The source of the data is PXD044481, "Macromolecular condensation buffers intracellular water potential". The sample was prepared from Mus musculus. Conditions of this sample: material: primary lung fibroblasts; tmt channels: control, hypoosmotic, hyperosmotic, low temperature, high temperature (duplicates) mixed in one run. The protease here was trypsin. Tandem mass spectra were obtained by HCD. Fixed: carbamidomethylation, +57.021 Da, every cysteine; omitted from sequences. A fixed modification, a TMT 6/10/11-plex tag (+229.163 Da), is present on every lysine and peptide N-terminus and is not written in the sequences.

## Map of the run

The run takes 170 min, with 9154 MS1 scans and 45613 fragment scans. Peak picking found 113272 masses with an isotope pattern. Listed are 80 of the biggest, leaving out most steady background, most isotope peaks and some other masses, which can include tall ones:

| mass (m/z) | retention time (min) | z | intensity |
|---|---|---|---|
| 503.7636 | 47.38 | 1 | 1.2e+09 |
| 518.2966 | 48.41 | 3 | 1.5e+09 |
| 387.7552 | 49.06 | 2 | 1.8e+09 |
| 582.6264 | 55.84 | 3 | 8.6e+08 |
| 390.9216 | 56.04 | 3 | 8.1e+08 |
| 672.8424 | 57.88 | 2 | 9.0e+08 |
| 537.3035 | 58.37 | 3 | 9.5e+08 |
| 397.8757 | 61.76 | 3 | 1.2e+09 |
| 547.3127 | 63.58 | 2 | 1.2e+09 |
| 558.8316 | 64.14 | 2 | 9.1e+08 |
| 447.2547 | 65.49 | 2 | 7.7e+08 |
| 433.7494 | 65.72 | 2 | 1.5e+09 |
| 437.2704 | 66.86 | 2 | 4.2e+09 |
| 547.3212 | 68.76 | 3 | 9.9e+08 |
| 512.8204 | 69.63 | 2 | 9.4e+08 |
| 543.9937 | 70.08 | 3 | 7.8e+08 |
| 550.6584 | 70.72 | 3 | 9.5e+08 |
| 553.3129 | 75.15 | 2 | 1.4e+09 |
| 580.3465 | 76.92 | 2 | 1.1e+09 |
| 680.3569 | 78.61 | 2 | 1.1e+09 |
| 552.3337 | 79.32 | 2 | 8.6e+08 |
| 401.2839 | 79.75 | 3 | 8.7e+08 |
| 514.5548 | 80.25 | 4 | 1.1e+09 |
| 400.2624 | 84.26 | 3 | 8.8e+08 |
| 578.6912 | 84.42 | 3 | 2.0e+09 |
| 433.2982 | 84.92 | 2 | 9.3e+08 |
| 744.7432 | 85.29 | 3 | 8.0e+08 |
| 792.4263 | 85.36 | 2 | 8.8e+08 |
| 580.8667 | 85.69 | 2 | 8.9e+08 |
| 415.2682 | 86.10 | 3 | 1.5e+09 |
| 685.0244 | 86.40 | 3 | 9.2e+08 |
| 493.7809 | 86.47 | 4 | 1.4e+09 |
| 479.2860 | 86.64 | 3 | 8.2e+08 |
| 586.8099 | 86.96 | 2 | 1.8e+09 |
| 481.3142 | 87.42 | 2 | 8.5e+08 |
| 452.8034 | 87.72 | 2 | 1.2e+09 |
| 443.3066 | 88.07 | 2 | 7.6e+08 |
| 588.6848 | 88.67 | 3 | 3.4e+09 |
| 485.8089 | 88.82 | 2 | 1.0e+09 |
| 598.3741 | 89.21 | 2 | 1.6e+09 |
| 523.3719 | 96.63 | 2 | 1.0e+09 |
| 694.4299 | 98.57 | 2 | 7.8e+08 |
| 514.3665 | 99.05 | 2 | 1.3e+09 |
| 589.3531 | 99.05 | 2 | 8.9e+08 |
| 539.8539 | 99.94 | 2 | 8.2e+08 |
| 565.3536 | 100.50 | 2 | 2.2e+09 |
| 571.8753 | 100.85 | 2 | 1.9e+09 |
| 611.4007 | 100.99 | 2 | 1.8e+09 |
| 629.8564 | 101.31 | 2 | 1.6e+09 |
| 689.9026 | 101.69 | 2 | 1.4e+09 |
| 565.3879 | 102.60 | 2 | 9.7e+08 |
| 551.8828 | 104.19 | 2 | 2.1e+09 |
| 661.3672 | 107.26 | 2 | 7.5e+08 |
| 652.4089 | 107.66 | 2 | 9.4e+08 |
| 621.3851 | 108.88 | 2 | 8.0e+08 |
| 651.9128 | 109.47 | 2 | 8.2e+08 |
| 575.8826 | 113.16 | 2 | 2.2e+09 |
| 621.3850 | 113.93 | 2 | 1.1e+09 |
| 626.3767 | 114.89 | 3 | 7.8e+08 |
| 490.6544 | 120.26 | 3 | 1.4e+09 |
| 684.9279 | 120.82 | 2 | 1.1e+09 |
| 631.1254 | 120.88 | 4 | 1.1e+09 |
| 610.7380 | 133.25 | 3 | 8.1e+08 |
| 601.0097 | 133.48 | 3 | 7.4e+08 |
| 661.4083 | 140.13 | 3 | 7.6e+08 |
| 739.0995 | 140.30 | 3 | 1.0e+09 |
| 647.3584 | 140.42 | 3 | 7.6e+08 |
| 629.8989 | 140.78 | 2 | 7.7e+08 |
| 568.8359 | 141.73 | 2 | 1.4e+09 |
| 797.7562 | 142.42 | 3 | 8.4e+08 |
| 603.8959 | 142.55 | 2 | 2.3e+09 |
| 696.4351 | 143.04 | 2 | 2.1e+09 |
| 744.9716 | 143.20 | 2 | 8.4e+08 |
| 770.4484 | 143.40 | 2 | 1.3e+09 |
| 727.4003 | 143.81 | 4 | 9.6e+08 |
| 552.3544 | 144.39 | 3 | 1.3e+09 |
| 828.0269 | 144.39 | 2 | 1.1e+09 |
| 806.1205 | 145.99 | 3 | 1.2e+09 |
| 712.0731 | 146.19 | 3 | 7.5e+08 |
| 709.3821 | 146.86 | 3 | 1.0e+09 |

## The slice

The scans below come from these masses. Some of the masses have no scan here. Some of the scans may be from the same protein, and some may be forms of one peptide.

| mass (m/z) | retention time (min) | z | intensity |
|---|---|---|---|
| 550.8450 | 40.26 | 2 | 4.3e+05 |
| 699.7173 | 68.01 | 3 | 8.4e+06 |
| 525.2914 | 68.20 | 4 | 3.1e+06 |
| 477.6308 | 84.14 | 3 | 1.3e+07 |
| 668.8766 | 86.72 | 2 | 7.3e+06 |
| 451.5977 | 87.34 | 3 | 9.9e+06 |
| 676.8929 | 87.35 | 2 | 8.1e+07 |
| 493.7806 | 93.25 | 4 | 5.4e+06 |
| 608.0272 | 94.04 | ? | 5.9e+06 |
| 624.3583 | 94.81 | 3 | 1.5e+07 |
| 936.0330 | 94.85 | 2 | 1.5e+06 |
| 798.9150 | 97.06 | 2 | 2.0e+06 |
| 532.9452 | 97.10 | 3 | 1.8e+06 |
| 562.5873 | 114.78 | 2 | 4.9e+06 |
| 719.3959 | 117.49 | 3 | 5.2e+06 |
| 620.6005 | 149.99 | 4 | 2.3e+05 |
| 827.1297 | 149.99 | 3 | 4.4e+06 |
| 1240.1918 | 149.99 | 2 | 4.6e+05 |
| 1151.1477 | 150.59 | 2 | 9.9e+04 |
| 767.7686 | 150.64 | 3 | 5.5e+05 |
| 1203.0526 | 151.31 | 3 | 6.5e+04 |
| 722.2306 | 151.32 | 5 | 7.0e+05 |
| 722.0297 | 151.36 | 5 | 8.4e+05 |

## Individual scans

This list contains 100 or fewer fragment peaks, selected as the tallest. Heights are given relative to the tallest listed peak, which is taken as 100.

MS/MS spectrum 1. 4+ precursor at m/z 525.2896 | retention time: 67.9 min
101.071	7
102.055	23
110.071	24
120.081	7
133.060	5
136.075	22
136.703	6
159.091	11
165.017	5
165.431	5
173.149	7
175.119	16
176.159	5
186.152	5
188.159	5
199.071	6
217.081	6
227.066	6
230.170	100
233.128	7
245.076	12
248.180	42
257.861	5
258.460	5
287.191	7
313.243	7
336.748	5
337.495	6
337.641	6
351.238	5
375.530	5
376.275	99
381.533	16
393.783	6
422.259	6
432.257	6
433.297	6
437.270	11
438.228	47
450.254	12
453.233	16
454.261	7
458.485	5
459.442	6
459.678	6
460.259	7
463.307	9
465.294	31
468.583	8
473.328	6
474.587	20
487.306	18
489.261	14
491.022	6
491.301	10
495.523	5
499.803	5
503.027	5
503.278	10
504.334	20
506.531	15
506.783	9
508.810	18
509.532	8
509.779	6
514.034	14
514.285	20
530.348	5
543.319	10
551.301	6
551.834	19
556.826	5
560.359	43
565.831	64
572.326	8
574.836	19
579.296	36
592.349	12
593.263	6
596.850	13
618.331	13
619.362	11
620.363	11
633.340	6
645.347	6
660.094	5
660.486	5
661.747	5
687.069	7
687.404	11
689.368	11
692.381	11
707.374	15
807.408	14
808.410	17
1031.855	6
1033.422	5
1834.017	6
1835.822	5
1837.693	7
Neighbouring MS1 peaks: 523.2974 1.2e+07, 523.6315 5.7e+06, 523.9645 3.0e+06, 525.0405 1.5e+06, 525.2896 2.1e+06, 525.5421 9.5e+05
Identified fragments: 376.275 is y1 +K | 491.301 is y2 +D | 592.349 is y3 +T | 707.374 is y4 +D | 351.238 is b2^2 +KN | 465.294 is b4^2 +ID | 508.810 is b5^2 +S | 565.831 is b6^2 +N | 689.368 is y4-H2O | 499.803 is b5-H2O^2 | 556.826 is b6-H2O^2 | 136.075 is imm Y | 230.170 is whole tag
Ranked matches: {"KNIDSNPYDTDK isolated at M+1": 0.99}
Protein: Vesicle-fusing ATPase (Nsf, P46460)

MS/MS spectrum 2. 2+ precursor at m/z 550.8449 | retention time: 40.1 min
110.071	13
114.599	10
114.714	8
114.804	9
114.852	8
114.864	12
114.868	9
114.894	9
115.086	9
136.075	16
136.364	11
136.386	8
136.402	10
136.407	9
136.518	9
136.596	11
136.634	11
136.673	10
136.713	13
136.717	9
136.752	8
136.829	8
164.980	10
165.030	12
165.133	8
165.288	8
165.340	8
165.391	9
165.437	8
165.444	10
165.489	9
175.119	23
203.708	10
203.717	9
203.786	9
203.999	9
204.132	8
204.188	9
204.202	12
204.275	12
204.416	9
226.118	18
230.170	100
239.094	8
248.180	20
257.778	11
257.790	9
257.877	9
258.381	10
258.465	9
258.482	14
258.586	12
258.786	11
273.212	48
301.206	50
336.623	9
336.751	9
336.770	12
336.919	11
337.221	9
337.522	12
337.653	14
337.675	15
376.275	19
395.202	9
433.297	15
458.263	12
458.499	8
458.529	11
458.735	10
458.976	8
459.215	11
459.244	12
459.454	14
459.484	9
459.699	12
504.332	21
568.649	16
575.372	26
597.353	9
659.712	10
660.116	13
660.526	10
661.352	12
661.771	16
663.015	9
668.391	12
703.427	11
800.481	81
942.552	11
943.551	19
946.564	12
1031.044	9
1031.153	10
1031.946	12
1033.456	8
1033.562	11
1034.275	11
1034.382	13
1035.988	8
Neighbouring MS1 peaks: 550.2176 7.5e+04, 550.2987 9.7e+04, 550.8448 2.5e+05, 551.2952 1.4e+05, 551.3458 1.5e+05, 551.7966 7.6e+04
Identified fragments: 376.275 is y1 +K | 433.297 is y2 +G | 504.332 is y3 +A | 575.372 is y4 +A | 703.427 is y5 +Q | 800.481 is y6 +P | 301.206 is b1 +A | 597.353 is b4 +PQA | 668.391 is b5 +A | 273.212 is a1 | 230.170 is whole tag
Ranked matches: {"APQAAGK": 0.99}
Protein: Obg-like ATPase 1 (Ola1, Q9CZ30)

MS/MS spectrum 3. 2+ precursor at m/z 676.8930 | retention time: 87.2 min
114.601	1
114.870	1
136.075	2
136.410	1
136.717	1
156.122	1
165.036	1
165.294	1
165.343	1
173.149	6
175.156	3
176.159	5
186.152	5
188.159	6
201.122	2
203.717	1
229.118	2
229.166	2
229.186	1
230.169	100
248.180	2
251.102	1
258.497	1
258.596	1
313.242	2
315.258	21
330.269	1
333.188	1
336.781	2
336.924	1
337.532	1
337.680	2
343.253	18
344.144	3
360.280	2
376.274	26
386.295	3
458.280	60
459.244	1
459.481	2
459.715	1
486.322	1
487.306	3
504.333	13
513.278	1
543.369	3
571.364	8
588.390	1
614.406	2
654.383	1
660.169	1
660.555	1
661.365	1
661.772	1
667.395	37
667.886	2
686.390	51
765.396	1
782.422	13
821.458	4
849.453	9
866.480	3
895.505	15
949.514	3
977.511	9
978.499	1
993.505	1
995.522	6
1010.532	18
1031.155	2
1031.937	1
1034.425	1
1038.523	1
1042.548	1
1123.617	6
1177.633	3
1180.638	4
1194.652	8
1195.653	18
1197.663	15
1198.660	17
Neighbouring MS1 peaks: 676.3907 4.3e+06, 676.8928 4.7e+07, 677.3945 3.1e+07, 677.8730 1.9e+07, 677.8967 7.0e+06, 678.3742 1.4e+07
Identified fragments: 376.274 is y1 +K | 504.333 is y2 +Q | 667.395 is y3 +Y | 782.422 is y4 +D | 895.505 is y5 +I | 1010.532 is y6 +D | 343.253 is b1 +I | 458.280 is b2 +D | 571.364 is b3 +I | 686.390 is b4 +D | 849.453 is b5 +Y | 977.511 is b6 +Q | 486.322 is y2-H2O | 487.306 is y2-NH3 | 765.396 is y4-NH3 | 993.505 is y6-NH3 | 315.258 is a1 | 543.369 is a3 | 821.458 is a5 | 949.514 is a6 | 667.886 is p-H2O^2 | 201.122 is int(DI-CO) | 229.118 is int(DI) | 344.144 is int(DID) | 136.075 is imm Y | 230.169 is whole tag
Ranked matches: {"IDIDYQK": 0.99}
Protein: Splicing factor 3B subunit 2 (Sf3b2, Q3UJB0)

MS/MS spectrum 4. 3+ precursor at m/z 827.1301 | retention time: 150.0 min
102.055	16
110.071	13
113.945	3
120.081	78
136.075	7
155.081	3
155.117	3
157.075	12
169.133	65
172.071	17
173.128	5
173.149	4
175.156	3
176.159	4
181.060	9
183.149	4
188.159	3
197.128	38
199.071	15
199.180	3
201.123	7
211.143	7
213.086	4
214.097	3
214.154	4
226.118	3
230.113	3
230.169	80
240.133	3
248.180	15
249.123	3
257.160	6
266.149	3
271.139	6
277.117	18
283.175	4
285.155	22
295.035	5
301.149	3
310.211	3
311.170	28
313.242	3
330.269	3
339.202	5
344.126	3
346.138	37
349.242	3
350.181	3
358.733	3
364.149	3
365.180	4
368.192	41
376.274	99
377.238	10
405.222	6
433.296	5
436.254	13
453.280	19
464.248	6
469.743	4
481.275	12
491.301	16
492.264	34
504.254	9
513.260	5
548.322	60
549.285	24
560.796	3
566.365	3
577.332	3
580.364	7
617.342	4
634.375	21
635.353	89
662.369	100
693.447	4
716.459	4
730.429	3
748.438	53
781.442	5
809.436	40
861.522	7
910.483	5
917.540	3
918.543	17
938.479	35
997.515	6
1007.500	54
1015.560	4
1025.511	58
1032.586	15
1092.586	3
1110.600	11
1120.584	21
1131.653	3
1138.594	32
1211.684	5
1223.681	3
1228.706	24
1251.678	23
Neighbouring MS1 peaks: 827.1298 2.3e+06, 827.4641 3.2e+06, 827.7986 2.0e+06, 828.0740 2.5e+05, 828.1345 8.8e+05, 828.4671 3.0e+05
Identified fragments: 376.274 is y1 +K | 491.301 is y2 +D | 548.322 is y3 +G | 635.353 is y4 +S | 748.438 is y5 +L | 861.522 is y6 +L | 918.543 is y7 +G | 1032.586 is y8 +N | 1131.653 is y9 +V | 1228.706 is y10 +P | 377.238 is b1 +F | 492.264 is b2 +D | 549.285 is b3 +G | 662.369 is b4 +I | 809.436 is b5 +F | 938.479 is b6 +E | 1025.511 is b7 +S | 1138.594 is b8 +L | 1251.678 is b9 +L | 266.149 is y3-NH3^2 | 617.342 is y4-H2O | 730.429 is y5-H2O | 1015.560 is y8-NH3 | 1211.684 is y10-NH3 | 1007.500 is b7-H2O | 1120.584 is b8-H2O | 349.242 is a1 | 634.375 is a4 | 781.442 is a5 | 910.483 is a6 | 997.515 is a7 | 1110.600 is a8 | 1223.681 is a9 | 169.133 is int(PV-CO) | 172.071 is int(NG) | 173.128 is int(SL-CO) | 183.149 is int(LP-CO) | 197.128 is int(PV) | 201.123 is int(SL) | 211.143 is int(LP) | 249.123 is int(FE-CO) | 271.139 is int(VNG) | 277.117 is int(FE) | 285.155 is int(NGL) | 310.211 is int(LPV) | 311.170 is int(PVN) | 346.138 is int(FES-H2O) | 364.149 is int(FES) | 368.192 is int(PVNG) | 481.275 is int(PVNGL) | 102.055 is imm E | 120.081 is imm F | 230.169 is whole tag
Ranked matches: {"FDGIFESLLPVNGLLSGDK": 0.99}
Protein: Epidermal growth factor receptor substrate 15-like 1 (Eps15l1, Q60902)

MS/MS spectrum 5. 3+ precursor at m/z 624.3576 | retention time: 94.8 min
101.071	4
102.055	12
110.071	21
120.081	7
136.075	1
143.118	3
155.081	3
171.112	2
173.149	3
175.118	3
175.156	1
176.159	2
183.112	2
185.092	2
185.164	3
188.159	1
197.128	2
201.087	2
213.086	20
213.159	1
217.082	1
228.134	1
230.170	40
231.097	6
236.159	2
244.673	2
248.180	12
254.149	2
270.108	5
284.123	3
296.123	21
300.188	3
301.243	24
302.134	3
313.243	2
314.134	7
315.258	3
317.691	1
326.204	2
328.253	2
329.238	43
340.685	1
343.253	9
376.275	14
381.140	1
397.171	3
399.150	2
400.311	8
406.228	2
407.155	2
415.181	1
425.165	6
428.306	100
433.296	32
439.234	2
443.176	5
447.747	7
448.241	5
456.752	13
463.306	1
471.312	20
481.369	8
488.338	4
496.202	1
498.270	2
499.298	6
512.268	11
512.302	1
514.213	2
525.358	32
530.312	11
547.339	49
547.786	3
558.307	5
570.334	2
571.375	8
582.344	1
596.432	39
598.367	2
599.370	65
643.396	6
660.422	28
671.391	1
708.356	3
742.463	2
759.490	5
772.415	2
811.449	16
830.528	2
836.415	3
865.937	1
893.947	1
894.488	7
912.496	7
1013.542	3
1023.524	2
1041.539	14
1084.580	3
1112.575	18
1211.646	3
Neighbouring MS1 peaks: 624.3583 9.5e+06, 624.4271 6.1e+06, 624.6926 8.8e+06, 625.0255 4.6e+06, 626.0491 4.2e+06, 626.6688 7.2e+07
Identified fragments: 376.275 is y1 +K | 433.296 is y2 +G | 547.339 is y3 +N | 660.422 is y4 +L | 759.490 is y5 +V | 830.528 is y6 +A | 343.253 is b1 +L | 471.312 is b2 +Q | 599.370 is b3 +Q | 811.449 is b5 +PD | 912.496 is b6 +T | 1041.539 is b7 +E | 1112.575 is b8 +A | 1211.646 is b9 +V | 530.312 is y3-NH3 | 643.396 is y4-NH3 | 742.463 is y5-NH3 | 582.344 is b3-NH3 | 894.488 is b6-H2O | 1023.524 is b7-H2O | 315.258 is a1 | 571.375 is a3 | 1013.542 is a7 | 1084.580 is a8 | 284.123 is int(TEA-H2O) | 296.123 is int(PDT-H2O) | 302.134 is int(TEA) | 314.134 is int(PDT) | 443.176 is int(PDTE) | 514.213 is int(PDTEA) | 101.071 is imm Q | 102.055 is imm E | 230.170 is whole tag
Ranked matches: {"LQQPDTEAVLNGK": 0.99}
Protein: Methylosome subunit pICln (Clns1a, Q61189)

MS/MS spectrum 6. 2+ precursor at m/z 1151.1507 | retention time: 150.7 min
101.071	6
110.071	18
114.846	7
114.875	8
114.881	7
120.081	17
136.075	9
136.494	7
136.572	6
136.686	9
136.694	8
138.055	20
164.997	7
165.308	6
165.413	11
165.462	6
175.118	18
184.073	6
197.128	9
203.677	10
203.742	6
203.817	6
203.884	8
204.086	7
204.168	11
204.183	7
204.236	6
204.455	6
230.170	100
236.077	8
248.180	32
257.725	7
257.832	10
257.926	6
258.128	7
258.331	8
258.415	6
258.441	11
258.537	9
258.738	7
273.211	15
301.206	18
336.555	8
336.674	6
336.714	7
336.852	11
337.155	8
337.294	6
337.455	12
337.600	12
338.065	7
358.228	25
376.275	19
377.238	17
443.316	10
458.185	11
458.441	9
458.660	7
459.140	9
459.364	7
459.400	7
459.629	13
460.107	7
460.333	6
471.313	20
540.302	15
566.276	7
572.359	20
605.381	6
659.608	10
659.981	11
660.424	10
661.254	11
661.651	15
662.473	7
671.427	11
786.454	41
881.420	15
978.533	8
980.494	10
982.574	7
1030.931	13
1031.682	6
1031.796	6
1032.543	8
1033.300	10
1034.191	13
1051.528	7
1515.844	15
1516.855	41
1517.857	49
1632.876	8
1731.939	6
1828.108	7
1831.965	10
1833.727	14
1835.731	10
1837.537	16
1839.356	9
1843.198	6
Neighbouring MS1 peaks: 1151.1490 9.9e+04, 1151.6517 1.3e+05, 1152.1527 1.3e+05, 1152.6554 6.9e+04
Identified fragments: 175.118 is y1 +R | 978.533 is y9 | 1515.844 is y14 | 301.206 is b1 +A | 358.228 is b2 +G | 471.313 is b3 +L | 572.359 is b4 +T | 671.427 is b5 +V | 786.454 is b6 +D | 982.574 is b8 +PV | 273.211 is a1 | 443.316 is a3 | 120.081 is imm F | 230.170 is whole tag
Ranked matches: {"AGLTVDPVIVEAFLASLSNR": 0.90}
Protein: Phosphatidylinositol 4-kinase alpha (Pi4ka, E9Q3L2)

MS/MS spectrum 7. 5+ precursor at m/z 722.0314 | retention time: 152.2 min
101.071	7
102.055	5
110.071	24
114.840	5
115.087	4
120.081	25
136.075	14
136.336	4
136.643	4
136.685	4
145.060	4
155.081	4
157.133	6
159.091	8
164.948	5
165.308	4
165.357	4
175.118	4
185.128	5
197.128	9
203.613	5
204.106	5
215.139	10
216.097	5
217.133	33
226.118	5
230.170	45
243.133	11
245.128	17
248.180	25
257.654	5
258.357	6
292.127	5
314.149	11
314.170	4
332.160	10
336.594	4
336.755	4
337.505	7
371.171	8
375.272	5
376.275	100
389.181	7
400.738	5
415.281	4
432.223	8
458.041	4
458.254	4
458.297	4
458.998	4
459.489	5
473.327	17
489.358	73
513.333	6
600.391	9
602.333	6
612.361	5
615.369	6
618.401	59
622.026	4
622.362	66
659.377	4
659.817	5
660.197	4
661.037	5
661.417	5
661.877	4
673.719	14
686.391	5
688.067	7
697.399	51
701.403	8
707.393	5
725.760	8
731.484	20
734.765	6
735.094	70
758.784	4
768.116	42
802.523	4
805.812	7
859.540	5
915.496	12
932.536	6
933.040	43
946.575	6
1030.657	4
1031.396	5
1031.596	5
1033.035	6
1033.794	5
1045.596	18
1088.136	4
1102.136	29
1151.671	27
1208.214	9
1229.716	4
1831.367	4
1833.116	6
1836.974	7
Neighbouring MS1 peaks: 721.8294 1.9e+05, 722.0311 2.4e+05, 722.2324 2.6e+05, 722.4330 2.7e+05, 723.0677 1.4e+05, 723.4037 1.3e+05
Identified fragments: 376.275 is y1 +K | 489.358 is y2 +L | 618.401 is y3 +E | 731.484 is y4 +L | 802.523 is y5 +A | 859.540 is y6 +G | 946.575 is y7 +S | 415.281 is b3^2 +IKE | 1229.716 is b6 +WVD | 615.369 is b6^2 | 933.040 is b9^2 +KYD | 622.362 is b9^3 | 673.719 is b11^3 +PG | 1045.596 is b12^2 +A | 697.399 is b12^3 | 1102.136 is b13^2 +L | 735.094 is b13^3 | 1151.671 is b14^2 +V | 768.116 is b14^3 | 1208.214 is b15^2 +I | 805.812 is b15^3 | 600.391 is y3-H2O | 145.060 is int(SG) | 155.081 is int(PG) | 157.133 is int(AL-CO) | 185.128 is int(AL) | 215.139 is int(LE-CO) | 216.097 is int(SGA) | 217.133 is int(PF-CO) | 226.118 is int(PGA) | 243.133 is int(LE) | 245.128 is int(PF) | 292.127 is int(FSG) | 314.149 is int(PFS-H2O) | 314.170 is int(ALE) | 332.160 is int(PFS) | 389.181 is int(PFSG) | 102.055 is imm E | 120.081 is imm F | 136.075 is imm Y | 159.091 is imm W | 230.170 is whole tag
Ranked matches: {"IKEWVDKYDPGALVIPFSGALELK isolated at M+1": 0.99}
Protein: Obg-like ATPase 1 (Ola1, Q9CZ30)

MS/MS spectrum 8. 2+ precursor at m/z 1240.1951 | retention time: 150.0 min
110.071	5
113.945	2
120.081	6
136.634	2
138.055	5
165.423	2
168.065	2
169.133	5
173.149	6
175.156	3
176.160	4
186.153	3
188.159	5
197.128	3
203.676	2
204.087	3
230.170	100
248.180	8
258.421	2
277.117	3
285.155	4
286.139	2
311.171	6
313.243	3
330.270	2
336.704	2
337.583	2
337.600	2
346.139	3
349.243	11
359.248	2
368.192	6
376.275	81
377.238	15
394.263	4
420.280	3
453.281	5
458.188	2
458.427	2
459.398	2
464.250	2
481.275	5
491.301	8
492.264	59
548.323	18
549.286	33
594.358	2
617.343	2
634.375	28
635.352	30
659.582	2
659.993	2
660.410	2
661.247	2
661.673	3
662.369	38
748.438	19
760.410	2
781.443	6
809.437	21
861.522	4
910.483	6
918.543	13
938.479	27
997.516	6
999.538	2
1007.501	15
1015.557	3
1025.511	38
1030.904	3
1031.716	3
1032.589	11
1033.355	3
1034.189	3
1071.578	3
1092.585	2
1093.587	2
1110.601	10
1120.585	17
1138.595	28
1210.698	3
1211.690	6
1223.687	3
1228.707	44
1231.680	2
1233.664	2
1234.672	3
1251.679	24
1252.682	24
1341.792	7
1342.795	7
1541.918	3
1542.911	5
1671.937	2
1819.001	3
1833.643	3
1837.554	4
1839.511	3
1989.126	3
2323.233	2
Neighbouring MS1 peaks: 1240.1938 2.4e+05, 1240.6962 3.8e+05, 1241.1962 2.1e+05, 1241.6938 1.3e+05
Same neutral mass as scan 4, at another charge and at about the same time. Shared peaks include that scan's y2, y3, y4, y5, y6, y7, y8 and y10.
Identified fragments: 376.275 is y1 +K | 491.301 is y2 +D | 548.323 is y3 +G | 635.352 is y4 +S | 748.438 is y5 +L | 861.522 is y6 +L | 918.543 is y7 +G | 1032.589 is y8 +N | 1228.707 is y10 +PV | 1341.792 is y11 +L | 1541.918 is y13 +SL | 377.238 is b1 +F | 492.264 is b2 +D | 549.286 is b3 +G | 662.369 is b4 +I | 809.437 is b5 +F | 938.479 is b6 +E | 1025.511 is b7 +S | 1138.595 is b8 +L | 1251.679 is b9 +L | 359.248 is y1-NH3 | 617.343 is y4-H2O | 1015.557 is y8-NH3 | 1210.698 is y10-H2O | 1211.690 is y10-NH3 | 1007.501 is b7-H2O | 1120.585 is b8-H2O | 1233.664 is b9-H2O | 349.243 is a1 | 634.375 is a4 | 781.443 is a5 | 910.483 is a6 | 997.516 is a7 | 1110.601 is a8 | 1223.687 is a9 | 1231.680 is p-NH3^2 | 169.133 is int(PV-CO) | 197.128 is int(PV) | 277.117 is int(FE) | 285.155 is int(NGL) | 286.139 is int(DGI) | 311.171 is int(PVN) | 368.192 is int(PVNG) | 481.275 is int(PVNGL) | 594.358 is int(PVNGLL) | 120.081 is imm F | 230.170 is whole tag | 1234.672 is b9-H2O iso1 | 1252.682 is b9 iso1 | 1342.795 is y11 iso1 | 1542.911 is y13 iso1
Ranked matches: {"FDGIFESLLPVNGLLSGDK": 0.99}
Protein: Epidermal growth factor receptor substrate 15-like 1 (Eps15l1, Q60902)

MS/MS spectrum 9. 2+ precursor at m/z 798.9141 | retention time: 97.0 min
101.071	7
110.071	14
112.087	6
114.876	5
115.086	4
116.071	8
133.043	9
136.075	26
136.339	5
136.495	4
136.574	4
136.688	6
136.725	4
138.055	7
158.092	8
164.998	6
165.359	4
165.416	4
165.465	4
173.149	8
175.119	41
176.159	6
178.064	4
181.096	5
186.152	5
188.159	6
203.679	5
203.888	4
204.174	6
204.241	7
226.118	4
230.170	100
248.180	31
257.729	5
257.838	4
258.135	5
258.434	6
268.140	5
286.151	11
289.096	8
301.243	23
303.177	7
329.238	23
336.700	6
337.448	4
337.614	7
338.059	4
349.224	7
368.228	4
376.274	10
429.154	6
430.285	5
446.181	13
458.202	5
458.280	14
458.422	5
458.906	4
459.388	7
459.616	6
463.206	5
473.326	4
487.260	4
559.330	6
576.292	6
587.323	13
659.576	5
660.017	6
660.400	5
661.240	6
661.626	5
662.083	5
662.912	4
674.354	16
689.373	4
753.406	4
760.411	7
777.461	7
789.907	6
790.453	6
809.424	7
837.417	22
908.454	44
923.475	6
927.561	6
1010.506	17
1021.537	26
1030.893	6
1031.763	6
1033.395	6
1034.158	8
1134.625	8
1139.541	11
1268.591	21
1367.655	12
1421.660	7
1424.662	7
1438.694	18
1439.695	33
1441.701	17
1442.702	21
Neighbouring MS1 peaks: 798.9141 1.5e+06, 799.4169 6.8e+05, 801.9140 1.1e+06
Identified fragments: 175.119 is y1 +R | 303.177 is y2 +Q | 463.206 is y3 +C | 576.292 is y4 +L | 689.373 is y5 +L | 760.411 is y6 +A | 923.475 is y7 +Y | 1010.506 is y8 +S | 1139.541 is y9 +E | 1268.591 is y10 +E | 329.238 is b1 +V | 458.280 is b2 +E | 587.323 is b3 +E | 674.354 is b4 +S | 837.417 is b5 +Y | 908.454 is b6 +A | 1021.537 is b7 +L | 1134.625 is b8 +L | 158.092 is y1-NH3 | 286.151 is y2-NH3 | 446.181 is y3-NH3 | 301.243 is a1 | 430.285 is a2 | 559.330 is a3 | 809.424 is a5 | 789.907 is p-H2O^2 | 101.071 is imm Q | 112.087 is imm R-NH3 | 133.043 is imm C(cam) | 136.075 is imm Y | 230.170 is whole tag
Ranked matches: {"VEESYALLCQR": 0.99}
Protein: Rho guanine nucleotide exchange factor 12 (Arhgef12, Q8R4H2)

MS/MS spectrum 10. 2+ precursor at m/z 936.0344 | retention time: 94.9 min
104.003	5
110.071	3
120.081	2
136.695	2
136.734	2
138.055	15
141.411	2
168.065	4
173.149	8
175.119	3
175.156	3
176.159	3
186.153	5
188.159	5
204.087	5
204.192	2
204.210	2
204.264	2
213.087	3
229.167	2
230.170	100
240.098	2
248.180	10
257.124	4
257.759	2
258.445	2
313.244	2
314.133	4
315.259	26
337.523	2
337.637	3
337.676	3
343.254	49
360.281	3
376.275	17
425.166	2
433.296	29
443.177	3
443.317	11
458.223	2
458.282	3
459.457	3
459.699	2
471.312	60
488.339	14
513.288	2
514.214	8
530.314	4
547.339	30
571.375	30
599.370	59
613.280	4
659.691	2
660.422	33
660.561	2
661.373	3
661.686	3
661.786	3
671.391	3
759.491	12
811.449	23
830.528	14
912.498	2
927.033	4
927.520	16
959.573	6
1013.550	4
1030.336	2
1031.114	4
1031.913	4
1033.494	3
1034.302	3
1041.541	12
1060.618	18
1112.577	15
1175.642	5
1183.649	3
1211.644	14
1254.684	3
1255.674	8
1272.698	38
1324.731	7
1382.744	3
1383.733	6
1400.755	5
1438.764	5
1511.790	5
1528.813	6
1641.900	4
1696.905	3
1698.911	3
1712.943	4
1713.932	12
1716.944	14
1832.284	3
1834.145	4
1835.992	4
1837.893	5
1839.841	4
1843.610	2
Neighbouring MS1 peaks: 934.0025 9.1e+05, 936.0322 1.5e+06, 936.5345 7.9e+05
Same neutral mass as scan 5, in a different charge state and at about the same time. The peaks in common include scan 5's b8, b9, y1, y2, y3, y4, y5 and y6.
Identified fragments: 376.275 is y1 +K | 433.296 is y2 +G | 547.339 is y3 +N | 660.422 is y4 +L | 759.491 is y5 +V | 830.528 is y6 +A | 959.573 is y7 +E | 1060.618 is y8 +T | 1175.642 is y9 +D | 1272.698 is y10 +P | 1400.755 is y11 +Q | 1528.813 is y12 +Q | 343.254 is b1 +L | 471.312 is b2 +Q | 599.370 is b3 +Q | 811.449 is b5 +PD | 912.498 is b6 +T | 1041.541 is b7 +E | 1112.577 is b8 +A | 1211.644 is b9 +V | 1324.731 is b10 +L | 1438.764 is b11 +N | 530.314 is y3-NH3 | 1254.684 is y10-H2O | 1255.674 is y10-NH3 | 1382.744 is y11-H2O | 1383.733 is y11-NH3 | 1511.790 is y12-NH3 | 315.259 is a1 | 443.317 is a2 | 571.375 is a3 | 1013.550 is a7 | 1183.649 is a9 | 927.033 is p-H2O^2 | 927.520 is p-NH3^2 | 213.087 is int(PD) | 257.124 is int(QQ) | 314.133 is int(PDT) | 443.177 is int(PDTE) | 514.214 is int(PDTEA) | 613.280 is int(PDTEAV) | 230.170 is whole tag
Ranked matches: {"LQQPDTEAVLNGK": 0.99}
Protein: Methylosome subunit pICln (Clns1a, Q61189)

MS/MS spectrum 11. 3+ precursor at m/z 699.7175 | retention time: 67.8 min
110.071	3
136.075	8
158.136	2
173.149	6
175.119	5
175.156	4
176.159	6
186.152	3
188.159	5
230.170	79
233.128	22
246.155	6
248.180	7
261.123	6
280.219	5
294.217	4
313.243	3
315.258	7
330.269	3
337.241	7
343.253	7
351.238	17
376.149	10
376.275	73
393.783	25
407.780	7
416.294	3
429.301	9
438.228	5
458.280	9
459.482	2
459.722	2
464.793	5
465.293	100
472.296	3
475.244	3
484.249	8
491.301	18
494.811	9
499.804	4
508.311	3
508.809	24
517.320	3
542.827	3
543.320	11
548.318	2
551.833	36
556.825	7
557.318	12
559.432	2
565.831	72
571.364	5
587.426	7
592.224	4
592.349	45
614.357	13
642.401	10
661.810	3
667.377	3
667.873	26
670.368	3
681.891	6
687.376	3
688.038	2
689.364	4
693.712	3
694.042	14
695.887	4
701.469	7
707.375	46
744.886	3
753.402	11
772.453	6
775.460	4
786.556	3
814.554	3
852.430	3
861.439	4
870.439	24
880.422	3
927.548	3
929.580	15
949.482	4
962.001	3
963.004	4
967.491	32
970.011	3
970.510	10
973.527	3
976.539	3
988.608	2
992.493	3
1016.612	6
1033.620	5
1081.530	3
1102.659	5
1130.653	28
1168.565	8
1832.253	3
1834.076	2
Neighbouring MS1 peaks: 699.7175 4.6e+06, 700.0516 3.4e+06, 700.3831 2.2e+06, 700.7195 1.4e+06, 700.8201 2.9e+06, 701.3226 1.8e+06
Identified fragments: 376.275 is y1 +K | 491.301 is y2 +D | 246.155 is y2^2 | 592.349 is y3 +T | 707.375 is y4 +D | 870.439 is y5 +Y | 967.491 is y6 +P | 484.249 is y6^2 | 1081.530 is y7 +N | 1168.565 is y8 +S | 587.426 is b1 +K | 294.217 is b1^2 | 701.469 is b2 +N | 351.238 is b2^2 | 814.554 is b3 +I | 407.780 is b3^2 | 929.580 is b4 +D | 465.293 is b4^2 | 1016.612 is b5 +S | 508.809 is b5^2 | 1130.653 is b6 +N | 565.831 is b6^2 | 614.357 is b7^2 +P | 695.887 is b8^2 +Y | 753.402 is b9^2 +D | 861.439 is b11^2 +TD | 689.364 is y4-H2O | 852.430 is y5-H2O | 949.482 is y6-H2O | 475.244 is y6-H2O^2 | 499.804 is b5-H2O^2 | 556.825 is b6-H2O^2 | 557.318 is b6-NH3^2 | 687.376 is b8-NH3^2 | 744.886 is b9-NH3^2 | 559.432 is a1 | 786.556 is a3 | 1102.659 is a6 | 693.712 is p-H2O^3 | 694.042 is p-NH3^3 | 233.128 is int(PY-CO) | 261.123 is int(PY) | 376.149 is int(PYD) | 592.224 is int(PYDTD) | 136.075 is imm Y | 230.170 is whole tag
Ranked matches: {"KNIDSNPYDTDK": 0.99}
Protein: Vesicle-fusing ATPase (Nsf, P46460)

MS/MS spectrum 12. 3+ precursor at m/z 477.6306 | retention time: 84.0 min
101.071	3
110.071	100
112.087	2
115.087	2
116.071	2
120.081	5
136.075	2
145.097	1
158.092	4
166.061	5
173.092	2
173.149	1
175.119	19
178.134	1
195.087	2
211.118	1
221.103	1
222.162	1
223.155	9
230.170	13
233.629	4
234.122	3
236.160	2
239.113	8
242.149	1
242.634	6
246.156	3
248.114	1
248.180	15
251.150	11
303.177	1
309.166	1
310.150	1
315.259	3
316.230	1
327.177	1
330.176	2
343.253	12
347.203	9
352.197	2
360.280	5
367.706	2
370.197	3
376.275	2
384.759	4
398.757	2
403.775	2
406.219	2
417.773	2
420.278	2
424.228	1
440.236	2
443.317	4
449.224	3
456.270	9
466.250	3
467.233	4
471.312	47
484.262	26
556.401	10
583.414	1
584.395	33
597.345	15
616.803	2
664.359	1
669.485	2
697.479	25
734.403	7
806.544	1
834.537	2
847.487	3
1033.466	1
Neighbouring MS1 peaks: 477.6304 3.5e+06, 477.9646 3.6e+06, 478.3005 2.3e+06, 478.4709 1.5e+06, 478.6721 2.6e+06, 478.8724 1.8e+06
Identified fragments: 175.119 is y1 +R | 246.156 is y2 +A | 347.203 is y3 +T | 484.262 is y4 +H | 242.634 is y4^2 | 597.345 is y5 +I | 734.403 is y6 +H | 367.706 is y6^2 | 847.487 is y7 +L | 343.253 is b1 +L | 471.312 is b2 +Q | 584.395 is b3 +I | 697.479 is b4 +L | 834.537 is b5 +H | 417.773 is b5^2 | 158.092 is y1-NH3 | 330.176 is y3-NH3 | 466.250 is y4-H2O | 467.233 is y4-NH3 | 233.629 is y4-H2O^2 | 234.122 is y4-NH3^2 | 315.259 is a1 | 443.317 is a2 | 556.401 is a3 | 669.485 is a4 | 806.544 is a5 | 145.097 is int(TA-CO) | 173.092 is int(TA) | 211.118 is int(HT-CO) | 221.103 is int(HT-H2O) | 223.155 is int(LH-CO) | 239.113 is int(HT) | 242.149 is int(QI) | 251.150 is int(LH) | 310.150 is int(HTA) | 352.197 is int(IHT) | 101.071 is imm Q | 110.071 is imm H | 112.087 is imm R-NH3 | 230.170 is whole tag
Ranked matches: {"LQILHIHTAR": 0.99}
Protein: Vesicle-fusing ATPase (Nsf, P46460)

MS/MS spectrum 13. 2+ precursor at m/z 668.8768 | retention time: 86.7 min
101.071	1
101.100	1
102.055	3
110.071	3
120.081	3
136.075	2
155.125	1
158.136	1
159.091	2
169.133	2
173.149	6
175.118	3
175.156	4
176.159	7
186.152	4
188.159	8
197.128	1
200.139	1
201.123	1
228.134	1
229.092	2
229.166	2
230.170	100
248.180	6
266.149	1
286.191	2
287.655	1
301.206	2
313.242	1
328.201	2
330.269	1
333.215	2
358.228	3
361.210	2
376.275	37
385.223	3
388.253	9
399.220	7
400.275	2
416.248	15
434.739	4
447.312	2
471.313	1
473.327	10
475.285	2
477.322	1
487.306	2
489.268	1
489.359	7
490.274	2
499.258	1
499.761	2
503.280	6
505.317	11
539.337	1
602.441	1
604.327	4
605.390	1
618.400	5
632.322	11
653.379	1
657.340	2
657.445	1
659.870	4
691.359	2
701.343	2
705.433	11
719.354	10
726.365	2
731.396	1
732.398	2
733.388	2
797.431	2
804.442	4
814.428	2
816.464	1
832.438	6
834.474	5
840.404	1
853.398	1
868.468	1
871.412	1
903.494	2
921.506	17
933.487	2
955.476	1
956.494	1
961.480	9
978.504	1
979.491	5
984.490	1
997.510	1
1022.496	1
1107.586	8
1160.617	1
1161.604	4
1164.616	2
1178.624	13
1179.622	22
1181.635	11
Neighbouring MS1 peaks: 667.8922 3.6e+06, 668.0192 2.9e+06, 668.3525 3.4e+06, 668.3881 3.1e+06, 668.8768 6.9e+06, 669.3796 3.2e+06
Identified fragments: 376.275 is y1 +K | 505.317 is y2 +E | 618.400 is y3 +L | 705.433 is y4 +S | 834.474 is y5 +E | 921.506 is y6 +S | 416.248 is b1 +W | 503.280 is b2 +S | 632.322 is b3 +E | 719.354 is b4 +S | 832.438 is b5 +L | 961.480 is b6 +E | 487.306 is y2-H2O | 816.464 is y5-H2O | 903.494 is y6-H2O | 701.343 is b4-H2O | 814.428 is b5-H2O | 388.253 is a1 | 475.285 is a2 | 604.327 is a3 | 691.359 is a4 | 804.442 is a5 | 933.487 is a6 | 659.870 is p-H2O^2 | 102.055 is imm E | 159.091 is imm W | 230.170 is whole tag
Ranked matches: {"WSESLEK": 0.99}
Protein: Regulator of G-protein signaling 3 (Rgs3, Q9DC04)

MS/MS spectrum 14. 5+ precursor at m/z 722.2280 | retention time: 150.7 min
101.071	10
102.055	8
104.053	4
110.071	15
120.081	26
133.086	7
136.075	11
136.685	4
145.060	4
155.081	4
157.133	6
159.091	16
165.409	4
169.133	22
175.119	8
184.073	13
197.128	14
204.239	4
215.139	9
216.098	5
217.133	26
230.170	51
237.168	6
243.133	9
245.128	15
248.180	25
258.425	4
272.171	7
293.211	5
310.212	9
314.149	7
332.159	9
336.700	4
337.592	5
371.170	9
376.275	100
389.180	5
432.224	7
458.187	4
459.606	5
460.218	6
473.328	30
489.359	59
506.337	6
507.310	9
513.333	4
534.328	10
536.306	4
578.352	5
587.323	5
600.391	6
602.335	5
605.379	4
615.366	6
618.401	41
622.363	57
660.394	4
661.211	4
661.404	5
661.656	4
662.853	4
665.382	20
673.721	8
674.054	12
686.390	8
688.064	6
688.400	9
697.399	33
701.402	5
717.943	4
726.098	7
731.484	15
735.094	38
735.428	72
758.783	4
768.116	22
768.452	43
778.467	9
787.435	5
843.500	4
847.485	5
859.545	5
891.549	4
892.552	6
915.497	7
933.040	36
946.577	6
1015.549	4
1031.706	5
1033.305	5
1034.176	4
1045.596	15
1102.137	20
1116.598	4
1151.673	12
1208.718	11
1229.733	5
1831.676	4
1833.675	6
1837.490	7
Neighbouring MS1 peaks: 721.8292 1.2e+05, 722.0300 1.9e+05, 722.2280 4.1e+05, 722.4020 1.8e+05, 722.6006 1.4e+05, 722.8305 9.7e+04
Identified fragments: 376.275 is y1 +K | 489.359 is y2 +L | 618.401 is y3 +E | 731.484 is y4 +L | 859.545 is y6 +GA | 946.577 is y7 +S | 1229.733 is b6 | 615.366 is b6^2 | 933.040 is b9^2 +KYD | 622.363 is b9^3 | 673.721 is b11^3 +PG | 1045.596 is b12^2 +A | 697.399 is b12^3 | 1102.137 is b13^2 +L | 735.094 is b13^3 | 1151.673 is b14^2 +V | 768.116 is b14^3 | 600.391 is y3-H2O | 145.060 is int(SG) | 155.081 is int(PG) | 215.139 is int(LE-CO) | 216.098 is int(SGA) | 217.133 is int(PF-CO) | 243.133 is int(LE) | 245.128 is int(PF) | 310.212 is int(VIP) | 314.149 is int(PFS-H2O) | 332.159 is int(PFS) | 389.180 is int(PFSG) | 460.218 is int(PFSGA) | 102.055 is imm E | 120.081 is imm F | 136.075 is imm Y | 159.091 is imm W | 230.170 is whole tag | 674.054 is b11^3 iso1 | 735.428 is b13^3 iso1 | 768.452 is b14^3 iso1
Ranked matches: {"IKEWVDKYDPGALVIPFSGALELK isolated at M+2": 0.99}
Protein: Obg-like ATPase 1 (Ola1, Q9CZ30)

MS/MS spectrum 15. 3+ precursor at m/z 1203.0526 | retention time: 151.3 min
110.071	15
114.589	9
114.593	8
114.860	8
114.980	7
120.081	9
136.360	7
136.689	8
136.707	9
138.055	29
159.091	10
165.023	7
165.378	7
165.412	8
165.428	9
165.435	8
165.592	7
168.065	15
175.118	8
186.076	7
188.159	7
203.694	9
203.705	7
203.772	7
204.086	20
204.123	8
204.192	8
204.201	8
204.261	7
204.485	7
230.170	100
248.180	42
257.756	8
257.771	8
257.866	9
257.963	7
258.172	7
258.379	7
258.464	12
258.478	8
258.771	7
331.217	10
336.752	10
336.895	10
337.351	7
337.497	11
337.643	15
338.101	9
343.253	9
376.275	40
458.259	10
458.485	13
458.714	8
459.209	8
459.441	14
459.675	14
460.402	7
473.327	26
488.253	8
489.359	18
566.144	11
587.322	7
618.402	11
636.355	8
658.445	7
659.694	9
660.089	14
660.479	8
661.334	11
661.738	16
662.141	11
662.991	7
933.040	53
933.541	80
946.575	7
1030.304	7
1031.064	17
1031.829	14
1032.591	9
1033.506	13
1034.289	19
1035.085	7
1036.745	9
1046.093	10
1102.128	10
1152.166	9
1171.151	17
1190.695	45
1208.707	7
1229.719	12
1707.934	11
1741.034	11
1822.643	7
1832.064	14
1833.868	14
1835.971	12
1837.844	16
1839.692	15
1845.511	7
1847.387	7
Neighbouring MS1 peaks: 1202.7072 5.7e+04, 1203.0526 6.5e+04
Identified fragments: 376.275 is y1 +K | 489.359 is y2 +L | 618.402 is y3 +E | 946.575 is y7 | 1190.695 is y9 +PF | 1741.034 is y15 | 343.253 is b1 +I | 1229.719 is b6 | 933.040 is b9^2 +KYD | 1102.128 is b13^2 | 120.081 is imm F | 159.091 is imm W | 230.170 is whole tag | 933.541 is b9^2 iso1
Ranked matches: {"IKEWVDKYDPGALVIPFSGALELK isolated at M+2": 0.90}
Protein: Obg-like ATPase 1 (Ola1, Q9CZ30)

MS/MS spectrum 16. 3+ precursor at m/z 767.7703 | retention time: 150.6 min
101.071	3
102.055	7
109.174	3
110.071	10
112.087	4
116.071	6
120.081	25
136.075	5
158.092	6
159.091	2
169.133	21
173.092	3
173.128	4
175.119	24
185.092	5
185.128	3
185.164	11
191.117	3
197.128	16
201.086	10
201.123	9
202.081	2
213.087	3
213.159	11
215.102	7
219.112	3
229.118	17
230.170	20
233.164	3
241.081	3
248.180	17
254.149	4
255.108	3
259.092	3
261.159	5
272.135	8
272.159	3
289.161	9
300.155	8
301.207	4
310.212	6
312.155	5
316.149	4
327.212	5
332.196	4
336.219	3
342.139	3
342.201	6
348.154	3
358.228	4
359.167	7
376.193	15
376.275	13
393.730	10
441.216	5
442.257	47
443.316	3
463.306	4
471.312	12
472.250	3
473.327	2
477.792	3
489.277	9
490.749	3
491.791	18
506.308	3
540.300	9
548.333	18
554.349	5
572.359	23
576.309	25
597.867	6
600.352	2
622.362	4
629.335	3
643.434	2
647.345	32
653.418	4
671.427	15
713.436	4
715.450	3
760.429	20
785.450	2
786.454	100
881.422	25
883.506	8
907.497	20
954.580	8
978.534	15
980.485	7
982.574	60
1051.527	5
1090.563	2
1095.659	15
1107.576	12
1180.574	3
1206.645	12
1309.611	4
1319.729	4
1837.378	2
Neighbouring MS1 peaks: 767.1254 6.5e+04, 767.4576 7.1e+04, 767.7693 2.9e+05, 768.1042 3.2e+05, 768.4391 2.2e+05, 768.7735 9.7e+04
The same neutral mass as scan 6, in a different charge state and at about the same time. The peaks in common include that scan's b2, b3, b4, b5, b6, b8, y1 and y9.
Identified fragments: 175.119 is y1 +R | 289.161 is y2 +N | 376.193 is y3 +S | 489.277 is y4 +L | 576.309 is y5 +S | 647.345 is y6 +A | 760.429 is y7 +L | 907.497 is y8 +F | 978.534 is y9 +A | 1107.576 is y10 +E | 1206.645 is y11 +V | 1319.729 is y12 +I | 301.207 is b1 +A | 358.228 is b2 +G | 471.312 is b3 +L | 572.359 is b4 +T | 671.427 is b5 +V | 786.454 is b6 +D | 883.506 is b7 +P | 982.574 is b8 +V | 1095.659 is b9 +I | 158.092 is y1-NH3 | 272.135 is y2-NH3 | 359.167 is y3-NH3 | 472.250 is y4-NH3 | 629.335 is y6-H2O | 554.349 is b4-H2O | 653.418 is b5-H2O | 443.316 is a3 | 643.434 is a5 | 954.580 is a8 | 169.133 is int(PV-CO) | 173.092 is int(EA-CO) | 173.128 is int(TV-CO) | 185.092 is int(DP-CO) | 185.128 is int(LA) | 185.164 is int(VI-CO) | 191.117 is int(AF-CO) | 197.128 is int(PV) | 201.086 is int(EA) | 201.123 is int(TV) | 202.081 is int(SN) | 213.087 is int(DP) | 213.159 is int(VI) | 215.102 is int(VD) | 219.112 is int(AF) | 229.118 is int(VE) | 233.164 is int(FL-CO) | 254.149 is int(GLT-H2O) | 261.159 is int(FL) | 272.159 is int(GLT) | 300.155 is int(VEA) | 310.212 is int(PVI) | 312.155 is int(VDP) | 316.149 is int(TVD) | 332.196 is int(AFL) | 342.201 is int(IVE) | 348.154 is int(EAF) | 102.055 is imm E | 112.087 is imm R-NH3 | 120.081 is imm F | 230.170 is whole tag
Ranked matches: {"AGLTVDPVIVEAFLASLSNR": 0.99}
Protein: Phosphatidylinositol 4-kinase alpha (Pi4ka, E9Q3L2)

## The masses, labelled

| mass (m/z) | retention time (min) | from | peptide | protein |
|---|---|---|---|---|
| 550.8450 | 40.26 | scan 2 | APQAAGK | Ola1 |
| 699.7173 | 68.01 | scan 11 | KNIDSNPYDTDK | Nsf |
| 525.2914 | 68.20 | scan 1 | KNIDSNPYDTDK isolated at M+1 | Nsf |
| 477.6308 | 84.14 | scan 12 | LQILHIHTAR | Nsf |
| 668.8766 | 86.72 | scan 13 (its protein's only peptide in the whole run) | WSESLEK | Rgs3 (rests on one peptide) |
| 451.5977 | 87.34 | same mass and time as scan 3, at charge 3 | IDIDYQK | Sf3b2 |
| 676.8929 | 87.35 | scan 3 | IDIDYQK | Sf3b2 |
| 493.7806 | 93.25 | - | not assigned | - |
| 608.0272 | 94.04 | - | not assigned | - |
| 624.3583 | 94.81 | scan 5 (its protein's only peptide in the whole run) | LQQPDTEAVLNGK | Clns1a (rests on one peptide) |
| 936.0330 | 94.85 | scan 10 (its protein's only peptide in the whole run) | LQQPDTEAVLNGK | Clns1a (rests on one peptide) |
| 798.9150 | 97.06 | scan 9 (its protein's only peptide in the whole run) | VEESYALLCQR | Arhgef12 (rests on one peptide) |
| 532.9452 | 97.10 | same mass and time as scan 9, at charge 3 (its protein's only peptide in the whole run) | VEESYALLCQR | Arhgef12 (rests on one peptide) |
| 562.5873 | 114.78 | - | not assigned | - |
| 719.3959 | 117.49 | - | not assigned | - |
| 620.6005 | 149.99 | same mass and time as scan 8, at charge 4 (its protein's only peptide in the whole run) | FDGIFESLLPVNGLLSGDK | Eps15l1 (rests on one peptide) |
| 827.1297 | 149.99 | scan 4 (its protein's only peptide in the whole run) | FDGIFESLLPVNGLLSGDK | Eps15l1 (rests on one peptide) |
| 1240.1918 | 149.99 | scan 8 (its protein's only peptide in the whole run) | FDGIFESLLPVNGLLSGDK | Eps15l1 (rests on one peptide) |
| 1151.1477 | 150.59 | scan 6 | AGLTVDPVIVEAFLASLSNR | Pi4ka |
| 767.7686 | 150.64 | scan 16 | AGLTVDPVIVEAFLASLSNR | Pi4ka |
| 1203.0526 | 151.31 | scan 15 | IKEWVDKYDPGALVIPFSGALELK isolated at M+2 | Ola1 |
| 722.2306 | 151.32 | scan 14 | IKEWVDKYDPGALVIPFSGALELK isolated at M+2 | Ola1 |
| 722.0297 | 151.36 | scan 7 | IKEWVDKYDPGALVIPFSGALELK isolated at M+1 | Ola1 |

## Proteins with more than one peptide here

- Scans 1, 11 and 12: 2 peptides of Vesicle-fusing ATPase (Nsf, P46460). These scans cover residues 105-116 and 404-413 of its 744 residues.
- Scans 2, 7, 14 and 15: 2 peptides of Obg-like ATPase 1 (Ola1, Q9CZ30). These scans cover residues 247-270 and 327-333 of its 396 residues.